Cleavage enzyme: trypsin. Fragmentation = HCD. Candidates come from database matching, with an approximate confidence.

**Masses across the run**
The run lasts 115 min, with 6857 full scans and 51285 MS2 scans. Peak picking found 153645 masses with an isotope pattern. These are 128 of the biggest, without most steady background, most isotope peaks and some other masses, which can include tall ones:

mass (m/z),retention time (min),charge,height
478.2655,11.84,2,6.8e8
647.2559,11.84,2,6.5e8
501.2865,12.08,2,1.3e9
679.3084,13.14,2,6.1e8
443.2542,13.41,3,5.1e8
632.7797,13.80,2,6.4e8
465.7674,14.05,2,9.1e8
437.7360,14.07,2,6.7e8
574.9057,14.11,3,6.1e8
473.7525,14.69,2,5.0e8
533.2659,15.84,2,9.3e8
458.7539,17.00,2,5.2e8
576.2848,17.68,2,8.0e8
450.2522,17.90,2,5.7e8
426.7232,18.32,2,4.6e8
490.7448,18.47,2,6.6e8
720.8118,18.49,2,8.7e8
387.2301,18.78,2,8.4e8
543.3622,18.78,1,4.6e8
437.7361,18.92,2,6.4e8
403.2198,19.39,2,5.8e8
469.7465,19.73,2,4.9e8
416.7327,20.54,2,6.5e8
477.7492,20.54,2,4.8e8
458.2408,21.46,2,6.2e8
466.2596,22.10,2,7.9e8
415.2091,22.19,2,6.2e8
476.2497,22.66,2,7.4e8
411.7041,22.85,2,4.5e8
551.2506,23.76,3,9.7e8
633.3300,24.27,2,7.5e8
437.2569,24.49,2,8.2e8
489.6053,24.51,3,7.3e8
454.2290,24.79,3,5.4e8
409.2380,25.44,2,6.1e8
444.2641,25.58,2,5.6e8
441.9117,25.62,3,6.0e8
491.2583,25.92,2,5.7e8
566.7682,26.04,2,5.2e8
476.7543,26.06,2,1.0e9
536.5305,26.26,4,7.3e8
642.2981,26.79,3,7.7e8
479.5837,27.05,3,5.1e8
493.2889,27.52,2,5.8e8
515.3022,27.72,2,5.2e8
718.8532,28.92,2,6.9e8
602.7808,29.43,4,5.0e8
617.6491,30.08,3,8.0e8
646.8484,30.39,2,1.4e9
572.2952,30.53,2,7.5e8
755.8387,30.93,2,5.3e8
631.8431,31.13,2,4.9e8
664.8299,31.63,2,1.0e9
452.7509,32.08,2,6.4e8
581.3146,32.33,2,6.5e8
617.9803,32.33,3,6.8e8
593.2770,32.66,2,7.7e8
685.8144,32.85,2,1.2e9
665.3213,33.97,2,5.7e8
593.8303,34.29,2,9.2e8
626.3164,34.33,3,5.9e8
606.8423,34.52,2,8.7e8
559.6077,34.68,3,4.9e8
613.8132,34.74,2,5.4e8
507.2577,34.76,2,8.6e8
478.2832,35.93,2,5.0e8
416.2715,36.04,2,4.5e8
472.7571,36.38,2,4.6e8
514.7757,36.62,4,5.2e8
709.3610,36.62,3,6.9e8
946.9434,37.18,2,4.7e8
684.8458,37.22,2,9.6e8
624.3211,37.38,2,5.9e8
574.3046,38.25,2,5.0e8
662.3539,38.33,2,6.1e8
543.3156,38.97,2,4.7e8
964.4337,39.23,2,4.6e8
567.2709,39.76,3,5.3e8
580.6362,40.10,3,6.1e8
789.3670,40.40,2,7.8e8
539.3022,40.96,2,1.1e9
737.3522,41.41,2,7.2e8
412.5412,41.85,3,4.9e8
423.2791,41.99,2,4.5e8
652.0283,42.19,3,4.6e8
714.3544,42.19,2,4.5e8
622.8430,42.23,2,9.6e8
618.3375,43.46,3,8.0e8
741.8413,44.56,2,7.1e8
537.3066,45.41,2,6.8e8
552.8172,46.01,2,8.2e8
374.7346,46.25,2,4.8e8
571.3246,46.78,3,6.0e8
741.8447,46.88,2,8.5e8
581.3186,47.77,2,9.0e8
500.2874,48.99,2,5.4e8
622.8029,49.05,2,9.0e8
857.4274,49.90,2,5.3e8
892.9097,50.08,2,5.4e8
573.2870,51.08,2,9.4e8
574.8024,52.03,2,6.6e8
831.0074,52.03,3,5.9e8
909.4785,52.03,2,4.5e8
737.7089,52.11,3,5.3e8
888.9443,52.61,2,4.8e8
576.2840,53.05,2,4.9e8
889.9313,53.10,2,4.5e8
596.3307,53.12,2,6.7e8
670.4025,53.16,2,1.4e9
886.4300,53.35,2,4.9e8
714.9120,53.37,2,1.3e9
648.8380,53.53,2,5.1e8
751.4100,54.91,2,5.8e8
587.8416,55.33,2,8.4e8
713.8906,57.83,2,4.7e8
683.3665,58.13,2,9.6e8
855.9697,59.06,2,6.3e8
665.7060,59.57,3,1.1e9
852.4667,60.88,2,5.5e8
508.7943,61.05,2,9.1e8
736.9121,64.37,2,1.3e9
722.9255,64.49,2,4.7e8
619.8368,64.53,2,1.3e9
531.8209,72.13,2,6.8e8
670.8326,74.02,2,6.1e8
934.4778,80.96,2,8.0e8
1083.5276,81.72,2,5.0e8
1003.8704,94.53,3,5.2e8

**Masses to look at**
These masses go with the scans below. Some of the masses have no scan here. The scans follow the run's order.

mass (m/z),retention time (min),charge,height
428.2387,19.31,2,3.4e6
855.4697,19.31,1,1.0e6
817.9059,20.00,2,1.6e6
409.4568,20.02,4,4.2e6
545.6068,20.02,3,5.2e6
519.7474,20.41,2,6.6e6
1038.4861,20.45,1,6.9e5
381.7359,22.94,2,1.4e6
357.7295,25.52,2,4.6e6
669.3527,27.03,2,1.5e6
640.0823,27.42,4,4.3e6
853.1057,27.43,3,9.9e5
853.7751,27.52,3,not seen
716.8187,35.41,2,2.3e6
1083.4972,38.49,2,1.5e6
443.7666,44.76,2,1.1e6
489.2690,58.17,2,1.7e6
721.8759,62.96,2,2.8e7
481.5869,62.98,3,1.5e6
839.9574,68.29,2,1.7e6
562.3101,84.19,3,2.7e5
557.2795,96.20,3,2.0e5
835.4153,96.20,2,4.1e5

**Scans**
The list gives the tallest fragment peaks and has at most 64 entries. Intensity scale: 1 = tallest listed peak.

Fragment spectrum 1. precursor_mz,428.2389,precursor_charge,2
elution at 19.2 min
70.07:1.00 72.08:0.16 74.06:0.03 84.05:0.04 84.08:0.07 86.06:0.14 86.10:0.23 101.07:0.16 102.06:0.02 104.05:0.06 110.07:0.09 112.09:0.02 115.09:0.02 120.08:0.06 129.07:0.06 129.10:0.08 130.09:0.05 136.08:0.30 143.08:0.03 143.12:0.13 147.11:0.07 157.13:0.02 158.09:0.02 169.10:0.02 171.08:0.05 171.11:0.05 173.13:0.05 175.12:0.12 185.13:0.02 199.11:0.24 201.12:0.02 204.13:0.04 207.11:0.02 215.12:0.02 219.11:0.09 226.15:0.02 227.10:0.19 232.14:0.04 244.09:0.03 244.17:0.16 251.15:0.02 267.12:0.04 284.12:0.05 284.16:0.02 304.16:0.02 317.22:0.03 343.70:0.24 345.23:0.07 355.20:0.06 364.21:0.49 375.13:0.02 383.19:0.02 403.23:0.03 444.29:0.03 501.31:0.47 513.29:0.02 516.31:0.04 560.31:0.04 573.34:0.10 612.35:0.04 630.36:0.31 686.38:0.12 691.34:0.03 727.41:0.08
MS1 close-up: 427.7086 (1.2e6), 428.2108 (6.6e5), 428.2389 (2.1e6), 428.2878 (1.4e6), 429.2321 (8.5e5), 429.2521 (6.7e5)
Assignment: GAPEGVLGR (prob. 0.99)
Annotated peaks:
imm(P)	70.07
imm(V)	72.08
imm(E-H2O)	84.05
imm(L/I)	86.10
a(2)	101.07
imm(E)	102.06
imm(R-NH3)	112.09
b(2)	129.07
int LG-CO	143.12
y(1)-NH3	158.09
int AP	169.10
int LG	171.11
y(1)	175.12
int PE-CO	199.11
y(2)-NH3	215.12
int PE	227.10
y(2)	232.14
int PEG	284.12
y(3)	345.23
y(7)-H2O++	355.20
y(7)++	364.21
y(4)	444.29
y(5)	501.31
y(6)-H2O	612.35
y(6)	630.36
y(7)	727.41

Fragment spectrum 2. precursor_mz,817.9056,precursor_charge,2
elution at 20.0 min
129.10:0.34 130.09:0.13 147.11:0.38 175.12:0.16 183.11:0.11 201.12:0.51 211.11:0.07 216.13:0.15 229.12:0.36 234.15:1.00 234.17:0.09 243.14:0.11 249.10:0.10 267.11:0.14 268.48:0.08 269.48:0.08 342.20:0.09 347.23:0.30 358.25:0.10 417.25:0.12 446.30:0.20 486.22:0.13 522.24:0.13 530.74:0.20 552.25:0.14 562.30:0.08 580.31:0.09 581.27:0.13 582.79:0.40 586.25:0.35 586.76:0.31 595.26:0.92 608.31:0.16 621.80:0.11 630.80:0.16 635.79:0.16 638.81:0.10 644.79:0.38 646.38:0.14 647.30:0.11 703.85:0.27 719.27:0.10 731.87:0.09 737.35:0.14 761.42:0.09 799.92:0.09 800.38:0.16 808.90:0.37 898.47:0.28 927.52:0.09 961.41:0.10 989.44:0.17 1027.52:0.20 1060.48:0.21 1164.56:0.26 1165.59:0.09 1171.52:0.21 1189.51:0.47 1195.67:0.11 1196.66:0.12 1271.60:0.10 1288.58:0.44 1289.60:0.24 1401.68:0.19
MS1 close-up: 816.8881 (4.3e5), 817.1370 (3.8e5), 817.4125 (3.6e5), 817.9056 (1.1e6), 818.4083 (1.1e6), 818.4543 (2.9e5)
Assignment: EVLEHEHDAEVISK (prob. 0.99)
Annotated peaks:
y(1)-H2O	129.10
y(1)-NH3	130.09
y(1)	147.11
a(2)	201.12
b(2)-H2O	211.11
y(2)-H2O	216.13
b(2)	229.12
y(2)	234.15
int LE	243.14
int EH-H2O	249.10
int EH	267.11
b(3)	342.20
y(3)	347.23
y(4)	446.30
b(8)-H2O++	486.22
b(9)++	530.74
a(5)	580.31
y(10)++	582.79
b(10)-H2O++	586.25
b(10)++	595.26
b(5)	608.31
b(11)-H2O++	635.79
b(11)++	644.79
y(6)	646.38
y(11)++	647.30
y(12)++	703.85
b(6)	737.35
y(7)	761.42
precursor-H2O++	808.90
y(8)	898.47
b(8)	989.44
y(9)	1027.52
b(9)	1060.48
y(10)	1164.56
b(10)-H2O	1171.52
b(10)	1189.51
b(11)	1288.58
b(12)	1401.68

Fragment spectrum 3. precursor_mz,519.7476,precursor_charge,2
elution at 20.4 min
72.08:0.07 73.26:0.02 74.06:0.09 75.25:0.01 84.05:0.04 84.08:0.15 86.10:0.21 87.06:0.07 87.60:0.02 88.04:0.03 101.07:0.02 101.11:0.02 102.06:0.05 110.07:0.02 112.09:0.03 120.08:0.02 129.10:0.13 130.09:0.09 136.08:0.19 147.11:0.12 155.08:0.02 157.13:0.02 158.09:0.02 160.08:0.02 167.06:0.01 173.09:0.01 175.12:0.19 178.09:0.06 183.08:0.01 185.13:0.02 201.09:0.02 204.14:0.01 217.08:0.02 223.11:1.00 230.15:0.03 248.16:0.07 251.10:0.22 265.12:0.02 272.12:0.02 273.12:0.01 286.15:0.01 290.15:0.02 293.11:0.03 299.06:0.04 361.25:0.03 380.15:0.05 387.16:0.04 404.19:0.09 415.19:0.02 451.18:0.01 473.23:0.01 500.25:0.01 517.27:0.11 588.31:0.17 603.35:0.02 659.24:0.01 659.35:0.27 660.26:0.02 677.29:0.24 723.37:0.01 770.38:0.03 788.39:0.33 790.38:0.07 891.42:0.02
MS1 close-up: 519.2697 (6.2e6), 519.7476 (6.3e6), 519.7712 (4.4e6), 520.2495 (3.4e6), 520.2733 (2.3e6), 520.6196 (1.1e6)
Assignment: SYEAALNDR (prob. 0.99)
Annotated peaks:
imm(E-H2O)	84.05
imm(L/I)	86.10
imm(N)	87.06
imm(D)	88.04
imm(E)	102.06
imm(R-NH3)	112.09
imm(Y)	136.08
int AL-CO	157.13
y(1)-NH3	158.09
int EA-CO	173.09
y(1)	175.12
int EA-H2O	183.08
int AL	185.13
int EA	201.09
a(2)	223.11
b(2)	251.10
int YE-CO	265.12
int EAA	272.12
y(2)-NH3	273.12
y(2)	290.15
int YE	293.11
b(3)	380.15
y(3)-NH3	387.16
y(3)	404.19
b(4)	451.18
y(4)-NH3	500.25
y(4)	517.27
y(5)	588.31
y(6)	659.35
y(7)-H2O	770.38
y(7)	788.39
Probably co-isolated: REEFDITK/2 at m/z 519.27, with y(1) 147.11, y(2) 248.16, b(2) 286.15, y(3) 361.25, b(3) 415.19, b(5) 677.29, b(6) 790.38, b(7) 891.42

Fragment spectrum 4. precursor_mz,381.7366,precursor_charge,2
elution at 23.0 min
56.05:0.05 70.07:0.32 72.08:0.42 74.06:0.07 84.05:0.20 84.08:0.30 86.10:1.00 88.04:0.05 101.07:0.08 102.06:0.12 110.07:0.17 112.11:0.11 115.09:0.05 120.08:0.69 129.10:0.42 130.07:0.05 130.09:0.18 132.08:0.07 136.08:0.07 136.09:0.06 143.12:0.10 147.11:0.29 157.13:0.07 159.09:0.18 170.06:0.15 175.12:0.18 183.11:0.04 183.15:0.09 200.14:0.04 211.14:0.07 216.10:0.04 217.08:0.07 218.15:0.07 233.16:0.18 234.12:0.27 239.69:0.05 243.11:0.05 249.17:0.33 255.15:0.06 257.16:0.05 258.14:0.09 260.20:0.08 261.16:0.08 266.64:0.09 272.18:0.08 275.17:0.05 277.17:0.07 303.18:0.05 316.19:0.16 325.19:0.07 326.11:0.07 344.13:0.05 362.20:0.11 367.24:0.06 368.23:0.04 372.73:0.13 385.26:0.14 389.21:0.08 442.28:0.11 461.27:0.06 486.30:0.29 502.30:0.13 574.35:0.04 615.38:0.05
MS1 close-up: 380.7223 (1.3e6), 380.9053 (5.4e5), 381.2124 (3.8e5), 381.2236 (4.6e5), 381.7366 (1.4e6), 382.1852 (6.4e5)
Assignment: no peptide assigned

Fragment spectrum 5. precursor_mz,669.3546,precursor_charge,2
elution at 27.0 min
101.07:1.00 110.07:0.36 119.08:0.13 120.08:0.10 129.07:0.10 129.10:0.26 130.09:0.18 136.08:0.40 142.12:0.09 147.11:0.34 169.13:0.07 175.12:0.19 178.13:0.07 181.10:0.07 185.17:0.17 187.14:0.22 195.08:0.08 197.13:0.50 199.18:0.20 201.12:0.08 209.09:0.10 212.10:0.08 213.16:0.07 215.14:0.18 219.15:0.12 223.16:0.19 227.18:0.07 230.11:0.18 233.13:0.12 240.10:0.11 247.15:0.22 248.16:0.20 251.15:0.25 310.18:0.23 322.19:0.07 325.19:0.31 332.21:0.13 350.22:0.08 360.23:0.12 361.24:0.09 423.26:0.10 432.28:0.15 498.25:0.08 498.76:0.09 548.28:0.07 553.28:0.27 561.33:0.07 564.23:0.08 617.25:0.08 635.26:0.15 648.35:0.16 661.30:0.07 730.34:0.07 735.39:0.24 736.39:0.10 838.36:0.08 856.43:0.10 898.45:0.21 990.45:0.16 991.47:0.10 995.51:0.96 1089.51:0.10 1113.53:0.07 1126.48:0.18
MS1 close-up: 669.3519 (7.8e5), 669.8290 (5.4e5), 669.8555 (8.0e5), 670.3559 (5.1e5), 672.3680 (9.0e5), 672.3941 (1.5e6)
Assignment: ITQPYSSEALTK (prob. 0.99)
Annotated peaks:
imm(Q)	101.07
y(1)-H2O	129.10
y(1)-NH3	130.09
imm(Y)	136.08
y(1)	147.11
a(2)	187.14
b(2)-H2O	197.13
int TQ-H2O	212.10
b(2)	215.14
int TQ	230.11
y(2)	248.16
b(3)-H2O	325.19
y(3)	361.24
y(4)	432.28
y(9)++	498.25
y(9)++ iso1	498.76
y(10)-H2O++	553.28
y(5)	561.33
int PYSSE	564.23
int PYSSEA	635.26
y(6)	648.35
y(7)	735.39
y(8)	898.45
y(9)	995.51

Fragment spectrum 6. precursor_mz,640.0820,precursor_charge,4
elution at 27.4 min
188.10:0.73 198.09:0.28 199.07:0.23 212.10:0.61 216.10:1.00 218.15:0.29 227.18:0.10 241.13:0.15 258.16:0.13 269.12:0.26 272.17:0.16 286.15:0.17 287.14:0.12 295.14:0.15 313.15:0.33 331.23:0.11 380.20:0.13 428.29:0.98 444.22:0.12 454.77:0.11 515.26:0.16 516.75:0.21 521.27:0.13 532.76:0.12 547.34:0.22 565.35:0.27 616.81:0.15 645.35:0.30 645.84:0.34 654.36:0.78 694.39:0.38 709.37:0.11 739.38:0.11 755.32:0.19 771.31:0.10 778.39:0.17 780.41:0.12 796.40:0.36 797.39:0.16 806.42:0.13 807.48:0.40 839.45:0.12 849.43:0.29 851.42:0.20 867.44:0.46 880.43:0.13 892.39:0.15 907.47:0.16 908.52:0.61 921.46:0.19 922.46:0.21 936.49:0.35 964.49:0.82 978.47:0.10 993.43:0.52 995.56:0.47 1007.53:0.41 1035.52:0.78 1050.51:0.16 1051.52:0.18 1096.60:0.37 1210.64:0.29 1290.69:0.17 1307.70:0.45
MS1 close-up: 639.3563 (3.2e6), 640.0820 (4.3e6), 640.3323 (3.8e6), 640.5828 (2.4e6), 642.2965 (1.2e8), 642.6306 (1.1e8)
Assignment: NTAGTERPPASPAPNTSTIEHPLAK (prob. 0.99)
Annotated peaks:
a(2)	188.10
b(2)-H2O	198.09
b(2)-NH3	199.07
int PN	212.10
b(2)	216.10
y(2)	218.15
b(3)-H2O	269.12
int ER	286.15
b(3)	287.14
int PNT-H2O	295.14
int PNT	313.15
y(3)	331.23
int IEH	380.20
y(4)	428.29
int GTER	444.22
y(8)++	454.77
b(11)-H2O++	532.76
y(5)	565.35
b(13)-H2O++	616.81
y(12)-H2O++	645.35
y(12)-NH3++	645.84
y(12)++	654.36
y(6)	694.39
y(7)	807.48
y(8)	908.52
b(10)-NH3	978.47
y(10)	1096.60
y(11)	1210.64
y(12)	1307.70

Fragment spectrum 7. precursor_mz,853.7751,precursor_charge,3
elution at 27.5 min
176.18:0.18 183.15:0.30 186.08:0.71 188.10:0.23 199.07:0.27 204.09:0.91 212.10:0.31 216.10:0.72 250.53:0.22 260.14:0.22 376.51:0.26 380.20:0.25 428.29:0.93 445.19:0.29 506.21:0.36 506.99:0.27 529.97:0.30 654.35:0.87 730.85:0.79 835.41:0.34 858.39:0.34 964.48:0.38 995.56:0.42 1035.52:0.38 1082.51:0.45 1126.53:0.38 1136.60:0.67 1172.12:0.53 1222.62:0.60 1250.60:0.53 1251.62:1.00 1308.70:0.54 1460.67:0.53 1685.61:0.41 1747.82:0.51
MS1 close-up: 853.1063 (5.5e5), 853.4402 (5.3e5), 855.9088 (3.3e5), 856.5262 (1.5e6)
Assignment: NTAGTERPPASPAPNTSTIEHPLAK selected as M+2 (prob. 0.55); else none of these (prob. 0.45)
Annotated peaks:
a(2)	188.10
b(2)-NH3	199.07
b(2)	216.10
y(4)	428.29
y(12)++	654.35
y(9)	995.56
b(11)	1082.51
a(13)	1222.62
b(13)	1250.60

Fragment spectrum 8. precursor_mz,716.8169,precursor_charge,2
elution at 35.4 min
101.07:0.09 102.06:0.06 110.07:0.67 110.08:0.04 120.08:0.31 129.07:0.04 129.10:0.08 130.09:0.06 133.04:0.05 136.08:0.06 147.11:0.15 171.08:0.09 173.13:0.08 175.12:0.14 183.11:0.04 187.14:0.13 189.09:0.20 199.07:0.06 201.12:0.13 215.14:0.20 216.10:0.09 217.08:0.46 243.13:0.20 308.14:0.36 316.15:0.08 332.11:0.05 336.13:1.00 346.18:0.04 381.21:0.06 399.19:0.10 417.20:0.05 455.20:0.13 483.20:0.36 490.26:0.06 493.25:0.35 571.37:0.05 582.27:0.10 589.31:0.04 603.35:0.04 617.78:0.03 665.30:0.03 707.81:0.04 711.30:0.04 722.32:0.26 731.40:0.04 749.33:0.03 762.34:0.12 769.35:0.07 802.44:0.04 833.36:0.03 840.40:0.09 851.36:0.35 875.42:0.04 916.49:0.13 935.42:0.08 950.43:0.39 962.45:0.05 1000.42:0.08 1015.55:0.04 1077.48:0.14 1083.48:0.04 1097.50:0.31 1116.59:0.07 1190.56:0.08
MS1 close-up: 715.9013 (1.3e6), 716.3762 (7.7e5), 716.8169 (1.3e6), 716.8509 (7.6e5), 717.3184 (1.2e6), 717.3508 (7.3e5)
Assignment: TN[Ammonia-loss]HFVEGGDFGNR (prob. 0.75); else none of these (prob. 0.25)
Annotated peaks:
imm(E)	102.06
imm(H)	110.07
imm(F)	120.08
a(2)	171.08
y(1)	175.12
b(2)	199.07
a(3)	308.14
b(3)	336.13
y(3)	346.18
a(4)	455.20
b(4)	483.20
y(4)	493.25
b(5)	582.27
y(11)++	617.78
y(6)	665.30
precursor-H2O++	707.81
y(7)	722.32
y(8)-H2O	833.36
y(8)	851.36
y(9)	950.43
y(10)	1097.50

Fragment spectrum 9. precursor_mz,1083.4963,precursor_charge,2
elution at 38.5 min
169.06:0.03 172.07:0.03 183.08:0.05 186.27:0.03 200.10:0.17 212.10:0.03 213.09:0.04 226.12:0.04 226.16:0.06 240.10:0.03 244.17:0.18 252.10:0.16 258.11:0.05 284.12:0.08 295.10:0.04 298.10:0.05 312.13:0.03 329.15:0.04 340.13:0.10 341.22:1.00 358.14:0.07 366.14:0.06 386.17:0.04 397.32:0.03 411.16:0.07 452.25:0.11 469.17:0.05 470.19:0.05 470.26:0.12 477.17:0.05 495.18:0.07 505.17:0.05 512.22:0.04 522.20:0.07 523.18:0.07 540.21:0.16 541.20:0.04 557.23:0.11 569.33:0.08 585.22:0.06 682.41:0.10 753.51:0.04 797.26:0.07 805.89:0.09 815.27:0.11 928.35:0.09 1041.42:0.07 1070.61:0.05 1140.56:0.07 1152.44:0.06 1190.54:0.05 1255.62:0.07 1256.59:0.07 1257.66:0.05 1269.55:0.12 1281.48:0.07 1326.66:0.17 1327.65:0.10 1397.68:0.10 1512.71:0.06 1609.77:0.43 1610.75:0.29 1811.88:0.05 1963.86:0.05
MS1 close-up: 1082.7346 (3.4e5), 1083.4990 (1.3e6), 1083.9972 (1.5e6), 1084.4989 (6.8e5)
Assignment: AQEGGNPDAADDDDIIVEPPK (prob. 0.99)
Annotated peaks:
int GN	172.07
b(2)-NH3	183.08
b(2)	200.10
int NP	212.10
int PD	213.09
y(2)-H2O	226.16
int QE-H2O	240.10
y(2)	244.17
int QE	258.11
int PDA	284.12
b(3)	329.15
y(3)	341.22
int EGGN	358.14
b(4)	386.17
y(4)-H2O	452.25
int PDAAD	470.19
y(4)	470.26
b(6)-NH3	540.21
b(6)	557.23
y(5)	569.33
int PDAADD	585.22
y(6)	682.41
y(11)	1255.62
y(12)	1326.66
y(13)	1397.68
y(14)	1512.71
y(15)	1609.77

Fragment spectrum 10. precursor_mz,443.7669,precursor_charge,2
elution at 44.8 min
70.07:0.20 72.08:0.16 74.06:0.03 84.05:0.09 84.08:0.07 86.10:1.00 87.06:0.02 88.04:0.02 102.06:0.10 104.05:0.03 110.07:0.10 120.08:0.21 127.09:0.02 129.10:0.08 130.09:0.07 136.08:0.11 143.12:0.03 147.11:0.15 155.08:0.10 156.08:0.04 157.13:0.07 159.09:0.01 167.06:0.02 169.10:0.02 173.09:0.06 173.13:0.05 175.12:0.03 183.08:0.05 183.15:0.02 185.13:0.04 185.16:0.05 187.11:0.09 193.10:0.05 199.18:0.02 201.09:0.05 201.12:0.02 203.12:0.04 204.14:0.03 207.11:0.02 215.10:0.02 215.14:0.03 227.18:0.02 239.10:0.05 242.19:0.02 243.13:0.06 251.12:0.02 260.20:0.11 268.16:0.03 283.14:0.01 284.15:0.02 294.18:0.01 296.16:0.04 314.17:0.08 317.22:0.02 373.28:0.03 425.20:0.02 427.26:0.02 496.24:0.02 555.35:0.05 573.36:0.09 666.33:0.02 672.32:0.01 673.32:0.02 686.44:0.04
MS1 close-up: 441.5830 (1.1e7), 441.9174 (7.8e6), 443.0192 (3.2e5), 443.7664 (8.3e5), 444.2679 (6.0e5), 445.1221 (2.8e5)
Assignment: EALEALLK (prob. 0.99)
Annotated peaks:
imm(E-H2O)	84.05
imm(K-NH3)	84.08
imm(L/I)	86.10
a(1)	102.06
y(1)-H2O	129.10
y(1)-NH3	130.09
y(1)	147.11
int AL-CO	157.13
a(2)	173.09
b(2)-H2O	183.08
int AL	185.13
int LL-CO	199.18
b(2)	201.09
int LE-CO	215.14
int LL	227.18
y(2)-H2O	242.19
int LE	243.13
y(2)	260.20
b(3)-H2O	296.16
b(3)	314.17
y(3)	373.28
b(4)-H2O	425.20
int LEAL	427.26
b(5)-H2O	496.24
y(5)-H2O	555.35
y(5)	573.36
y(6)	686.44

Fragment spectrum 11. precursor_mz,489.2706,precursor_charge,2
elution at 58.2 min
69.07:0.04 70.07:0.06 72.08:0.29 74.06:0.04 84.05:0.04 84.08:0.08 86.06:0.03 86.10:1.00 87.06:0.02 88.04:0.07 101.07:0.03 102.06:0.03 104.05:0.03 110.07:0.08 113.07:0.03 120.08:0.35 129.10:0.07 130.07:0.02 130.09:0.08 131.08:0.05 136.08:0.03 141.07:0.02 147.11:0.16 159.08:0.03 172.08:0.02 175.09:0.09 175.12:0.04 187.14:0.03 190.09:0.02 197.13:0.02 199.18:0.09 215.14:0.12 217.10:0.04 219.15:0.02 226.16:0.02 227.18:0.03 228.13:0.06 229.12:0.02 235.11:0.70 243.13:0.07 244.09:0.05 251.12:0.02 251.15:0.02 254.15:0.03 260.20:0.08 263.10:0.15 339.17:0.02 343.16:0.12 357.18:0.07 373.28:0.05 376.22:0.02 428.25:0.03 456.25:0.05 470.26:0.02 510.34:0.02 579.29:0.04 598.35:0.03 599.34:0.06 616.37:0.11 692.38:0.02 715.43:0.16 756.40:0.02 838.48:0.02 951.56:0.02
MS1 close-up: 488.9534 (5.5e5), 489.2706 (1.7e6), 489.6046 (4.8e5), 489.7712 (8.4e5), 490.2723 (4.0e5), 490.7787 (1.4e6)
Assignment: DFVQDLIK (prob. 0.99)
Annotated peaks:
imm(V)	72.08
imm(Q-NH3)	84.05
imm(K-NH3)	84.08
imm(L/I)	86.10
a(1)	88.04
imm(Q)	101.07
imm(F)	120.08
y(1)-H2O	129.10
y(1)-NH3	130.09
y(1)	147.11
int LI-CO	199.18
int LI	227.18
int VQ	228.13
int DL	229.12
a(2)	235.11
int QD	244.09
y(2)	260.20
b(2)	263.10
int VQD	343.16
int QDL	357.18
y(3)	373.28
int VQDL	456.25
int QDLI	470.26
y(5)-H2O	598.35
y(5)-NH3	599.34
y(5)	616.37
y(6)	715.43

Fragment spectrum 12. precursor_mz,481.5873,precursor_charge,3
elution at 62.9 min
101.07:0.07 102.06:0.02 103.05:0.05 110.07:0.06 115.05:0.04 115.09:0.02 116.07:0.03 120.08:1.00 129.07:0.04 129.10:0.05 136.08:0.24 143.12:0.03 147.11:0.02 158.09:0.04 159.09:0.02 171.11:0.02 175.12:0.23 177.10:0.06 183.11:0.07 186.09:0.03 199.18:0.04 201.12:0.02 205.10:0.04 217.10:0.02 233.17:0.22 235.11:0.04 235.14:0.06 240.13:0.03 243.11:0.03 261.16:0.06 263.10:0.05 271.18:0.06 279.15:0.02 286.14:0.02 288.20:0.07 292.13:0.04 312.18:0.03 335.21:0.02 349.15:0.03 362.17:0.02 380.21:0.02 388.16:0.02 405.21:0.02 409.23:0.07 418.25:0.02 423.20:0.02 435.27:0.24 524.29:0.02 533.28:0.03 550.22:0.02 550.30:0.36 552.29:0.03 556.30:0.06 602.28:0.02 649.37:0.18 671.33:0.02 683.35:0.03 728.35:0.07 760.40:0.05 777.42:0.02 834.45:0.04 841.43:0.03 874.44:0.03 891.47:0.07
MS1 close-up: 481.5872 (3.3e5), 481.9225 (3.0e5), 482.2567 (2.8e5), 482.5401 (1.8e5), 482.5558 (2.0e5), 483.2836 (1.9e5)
Assignment: FLSGFGGQVDFIR (prob. 0.99)
Annotated peaks:
imm(Q)	101.07
int GG	115.05
imm(F)	120.08
y(1)-NH3	158.09
y(1)	175.12
int GF-CO	177.10
int LS-H2O	183.11
int GQ	186.09
int LS	201.12
int GF	205.10
a(2)	233.17
int DF-CO	235.11
int GGQ	243.11
b(2)	261.16
int DF	263.10
y(2)-NH3	271.18
y(2)	288.20
int SGF	292.13
int SGFG	349.15
int VDF	362.17
y(6)-H2O++	380.21
b(4)	405.21
y(3)-NH3	418.25
y(3)	435.27
a(5)	524.29
y(4)-NH3	533.28
y(4)	550.30
b(5)	552.29
y(5)	649.37
y(6)-NH3	760.40
y(6)	777.42
y(7)	834.45
y(8)	891.47

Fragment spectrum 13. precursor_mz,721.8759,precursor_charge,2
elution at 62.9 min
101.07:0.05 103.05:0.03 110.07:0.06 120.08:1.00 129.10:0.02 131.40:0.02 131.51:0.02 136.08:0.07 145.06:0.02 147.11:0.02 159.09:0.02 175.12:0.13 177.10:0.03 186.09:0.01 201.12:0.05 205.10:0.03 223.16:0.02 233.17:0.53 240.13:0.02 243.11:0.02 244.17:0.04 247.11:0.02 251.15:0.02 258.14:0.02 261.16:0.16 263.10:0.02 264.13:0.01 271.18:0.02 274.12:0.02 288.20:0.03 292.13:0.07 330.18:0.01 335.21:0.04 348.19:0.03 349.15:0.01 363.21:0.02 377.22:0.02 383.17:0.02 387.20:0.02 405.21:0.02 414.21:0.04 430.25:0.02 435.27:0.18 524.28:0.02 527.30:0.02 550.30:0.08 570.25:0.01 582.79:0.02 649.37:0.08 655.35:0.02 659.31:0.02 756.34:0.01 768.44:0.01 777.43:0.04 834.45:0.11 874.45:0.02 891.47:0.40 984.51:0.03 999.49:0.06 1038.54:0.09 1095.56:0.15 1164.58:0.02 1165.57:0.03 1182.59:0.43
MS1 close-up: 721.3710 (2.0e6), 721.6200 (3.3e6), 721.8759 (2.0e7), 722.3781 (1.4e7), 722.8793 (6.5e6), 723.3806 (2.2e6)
Same neutral mass as scan 12, at another charge and at about the same time. The peaks in common include that scan's y(1), y(2), y(3), y(4), y(5), y(6), y(7) and y(8).
Assignment: FLSGFGGQVDFIR (prob. 0.99)
Annotated peaks:
imm(Q)	101.07
imm(F)	120.08
int SG	145.06
y(1)	175.12
int GF-CO	177.10
int GQ	186.09
int LS	201.12
int GF	205.10
a(2)	233.17
int LSG-H2O	240.13
int GGQ	243.11
int LSG	258.14
b(2)	261.16
int DF	263.10
y(2)-NH3	271.18
int SGF-H2O	274.12
y(2)	288.20
int SGF	292.13
b(3)-H2O	330.18
b(3)	348.19
int SGFG	349.15
a(4)	377.22
b(4)-H2O	387.20
b(4)	405.21
y(3)	435.27
y(4)	550.30
y(11)-H2O++	582.79
y(5)	649.37
y(6)	777.43
y(7)	834.45
y(8)-NH3	874.45
y(8)	891.47
y(9)	1038.54
y(10)	1095.56
y(11)-H2O	1164.58
y(11)-NH3	1165.57
y(11)	1182.59
Probably co-isolated: YIHLQLTDIQYSASHIPQSEQWPK/4 at m/z 721.37, with y(1) 147.11, y(2) 244.17, b(3) 414.21, y(3) 430.25, b(4) 527.30, b(5) 655.35, b(6) 768.44, b(8) 984.51, y(8) 999.49

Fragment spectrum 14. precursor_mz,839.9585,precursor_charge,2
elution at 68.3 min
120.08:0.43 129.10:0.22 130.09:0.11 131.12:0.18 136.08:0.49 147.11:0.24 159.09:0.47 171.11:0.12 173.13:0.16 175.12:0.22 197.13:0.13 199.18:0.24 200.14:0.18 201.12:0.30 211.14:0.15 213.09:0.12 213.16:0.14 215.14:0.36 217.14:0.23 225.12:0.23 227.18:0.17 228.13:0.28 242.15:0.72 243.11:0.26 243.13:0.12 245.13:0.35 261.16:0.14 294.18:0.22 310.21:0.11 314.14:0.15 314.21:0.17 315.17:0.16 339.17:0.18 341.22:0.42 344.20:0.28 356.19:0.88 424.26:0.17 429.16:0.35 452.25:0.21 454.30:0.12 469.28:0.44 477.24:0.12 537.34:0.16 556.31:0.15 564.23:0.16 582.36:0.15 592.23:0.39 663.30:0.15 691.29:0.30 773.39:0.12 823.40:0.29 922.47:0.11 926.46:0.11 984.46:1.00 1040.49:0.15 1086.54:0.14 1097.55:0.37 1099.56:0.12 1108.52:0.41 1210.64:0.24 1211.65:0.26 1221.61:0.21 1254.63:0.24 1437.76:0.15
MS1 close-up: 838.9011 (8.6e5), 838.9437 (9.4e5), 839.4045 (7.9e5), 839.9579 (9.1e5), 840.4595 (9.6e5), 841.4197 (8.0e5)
Assignment: IQNLLLPDTDYVFK (prob. 0.99)
Annotated peaks:
imm(F)	120.08
y(1)-H2O	129.10
y(1)-NH3	130.09
imm(Y)	136.08
y(1)	147.11
b(2)-NH3	225.12
b(2)	242.15
y(2)	294.18
int PDT	314.14
b(3)-NH3	339.17
int NLL	341.22
b(3)	356.19
int PDTD	429.16
b(4)-NH3	452.25
int NLLL	454.30
b(4)	469.28
y(4)	556.31
b(5)	582.36
int PDTDY	592.23
int PDTDYV	691.29
y(8)	984.46
y(9)	1097.55
y(10)	1210.64
y(10) iso1	1211.65
y(12)	1437.76

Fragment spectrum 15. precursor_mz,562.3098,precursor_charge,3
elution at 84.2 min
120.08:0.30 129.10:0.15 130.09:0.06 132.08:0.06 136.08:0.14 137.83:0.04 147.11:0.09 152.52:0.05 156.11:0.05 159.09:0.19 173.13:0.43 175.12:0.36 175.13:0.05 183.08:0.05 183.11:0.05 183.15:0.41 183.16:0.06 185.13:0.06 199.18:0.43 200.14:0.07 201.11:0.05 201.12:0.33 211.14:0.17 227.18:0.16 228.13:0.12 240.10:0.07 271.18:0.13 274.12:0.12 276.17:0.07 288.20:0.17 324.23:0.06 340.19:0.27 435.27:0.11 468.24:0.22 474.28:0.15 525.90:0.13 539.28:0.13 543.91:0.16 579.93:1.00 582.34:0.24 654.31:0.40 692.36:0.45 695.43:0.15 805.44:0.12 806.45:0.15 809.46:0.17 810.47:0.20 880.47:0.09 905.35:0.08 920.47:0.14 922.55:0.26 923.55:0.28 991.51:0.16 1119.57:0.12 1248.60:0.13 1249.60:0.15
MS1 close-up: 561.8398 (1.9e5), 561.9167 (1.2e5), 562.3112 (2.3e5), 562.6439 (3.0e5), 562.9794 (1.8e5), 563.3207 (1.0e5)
Assignment: LLPIEQADLMSWLR (prob. 0.99)
Annotated peaks:
imm(W)	159.09
y(1)	175.12
a(2)	199.18
b(2)	227.18
y(2)-NH3	271.18
y(2)	288.20
b(3)	324.23
int PIE	340.19
int PIEQ	468.24
y(3)	474.28
int PIEQA	539.28
int PIEQAD	654.31
y(5)	692.36
y(6)	805.44
y(7)	920.47
y(8)	991.51
y(9)	1119.57
y(10)	1248.60
y(10) iso1	1249.60

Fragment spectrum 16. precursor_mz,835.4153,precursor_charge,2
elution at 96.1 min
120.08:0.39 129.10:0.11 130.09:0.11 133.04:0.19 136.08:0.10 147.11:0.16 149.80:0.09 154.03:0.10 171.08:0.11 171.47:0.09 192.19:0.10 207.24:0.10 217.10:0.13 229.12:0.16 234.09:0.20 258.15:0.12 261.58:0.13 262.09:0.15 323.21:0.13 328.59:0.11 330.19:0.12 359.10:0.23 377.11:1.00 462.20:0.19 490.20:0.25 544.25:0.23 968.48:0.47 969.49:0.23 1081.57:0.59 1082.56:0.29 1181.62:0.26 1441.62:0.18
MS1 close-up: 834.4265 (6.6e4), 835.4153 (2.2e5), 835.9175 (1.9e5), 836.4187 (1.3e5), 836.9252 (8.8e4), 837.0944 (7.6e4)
Assignment: C[Carbamidomethyl]TDLVISFIDMLDK (prob. 0.90)
Annotated peaks:
imm(F)	120.08
y(1)-H2O	129.10
y(1)-NH3	130.09
a(1)	133.04
y(1)	147.11
int DL	229.12
a(2)	234.09
b(2)	262.09
b(3)-H2O	359.10
b(3)	377.11
a(4)	462.20
b(4)	490.20
y(8)	968.48
y(9)	1081.57

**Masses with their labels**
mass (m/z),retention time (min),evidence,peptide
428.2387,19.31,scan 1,GAPEGVLGR
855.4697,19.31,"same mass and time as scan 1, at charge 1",GAPEGVLGR
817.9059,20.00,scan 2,EVLEHEHDAEVISK
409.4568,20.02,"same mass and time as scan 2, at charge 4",EVLEHEHDAEVISK
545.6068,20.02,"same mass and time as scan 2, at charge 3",EVLEHEHDAEVISK
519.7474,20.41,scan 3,SYEAALNDR
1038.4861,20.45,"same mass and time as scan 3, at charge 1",SYEAALNDR
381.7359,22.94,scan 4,unlabelled
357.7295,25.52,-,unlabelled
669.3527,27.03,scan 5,ITQPYSSEALTK
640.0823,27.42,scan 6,NTAGTERPPASPAPNTSTIEHPLAK
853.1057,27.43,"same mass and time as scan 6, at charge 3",NTAGTERPPASPAPNTSTIEHPLAK
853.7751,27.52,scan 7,NTAGTERPPASPAPNTSTIEHPLAK selected as M+2 (uncertain)
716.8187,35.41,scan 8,TN[Ammonia-loss]HFVEGGDFGNR (uncertain)
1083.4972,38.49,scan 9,AQEGGNPDAADDDDIIVEPPK
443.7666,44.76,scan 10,EALEALLK
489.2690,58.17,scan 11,DFVQDLIK
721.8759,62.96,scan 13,FLSGFGGQVDFIR
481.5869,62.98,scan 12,FLSGFGGQVDFIR
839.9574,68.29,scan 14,IQNLLLPDTDYVFK
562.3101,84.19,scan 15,LLPIEQADLMSWLR
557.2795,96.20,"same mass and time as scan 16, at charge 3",C[Carbamidomethyl]TDLVISFIDMLDK
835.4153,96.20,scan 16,C[Carbamidomethyl]TDLVISFIDMLDK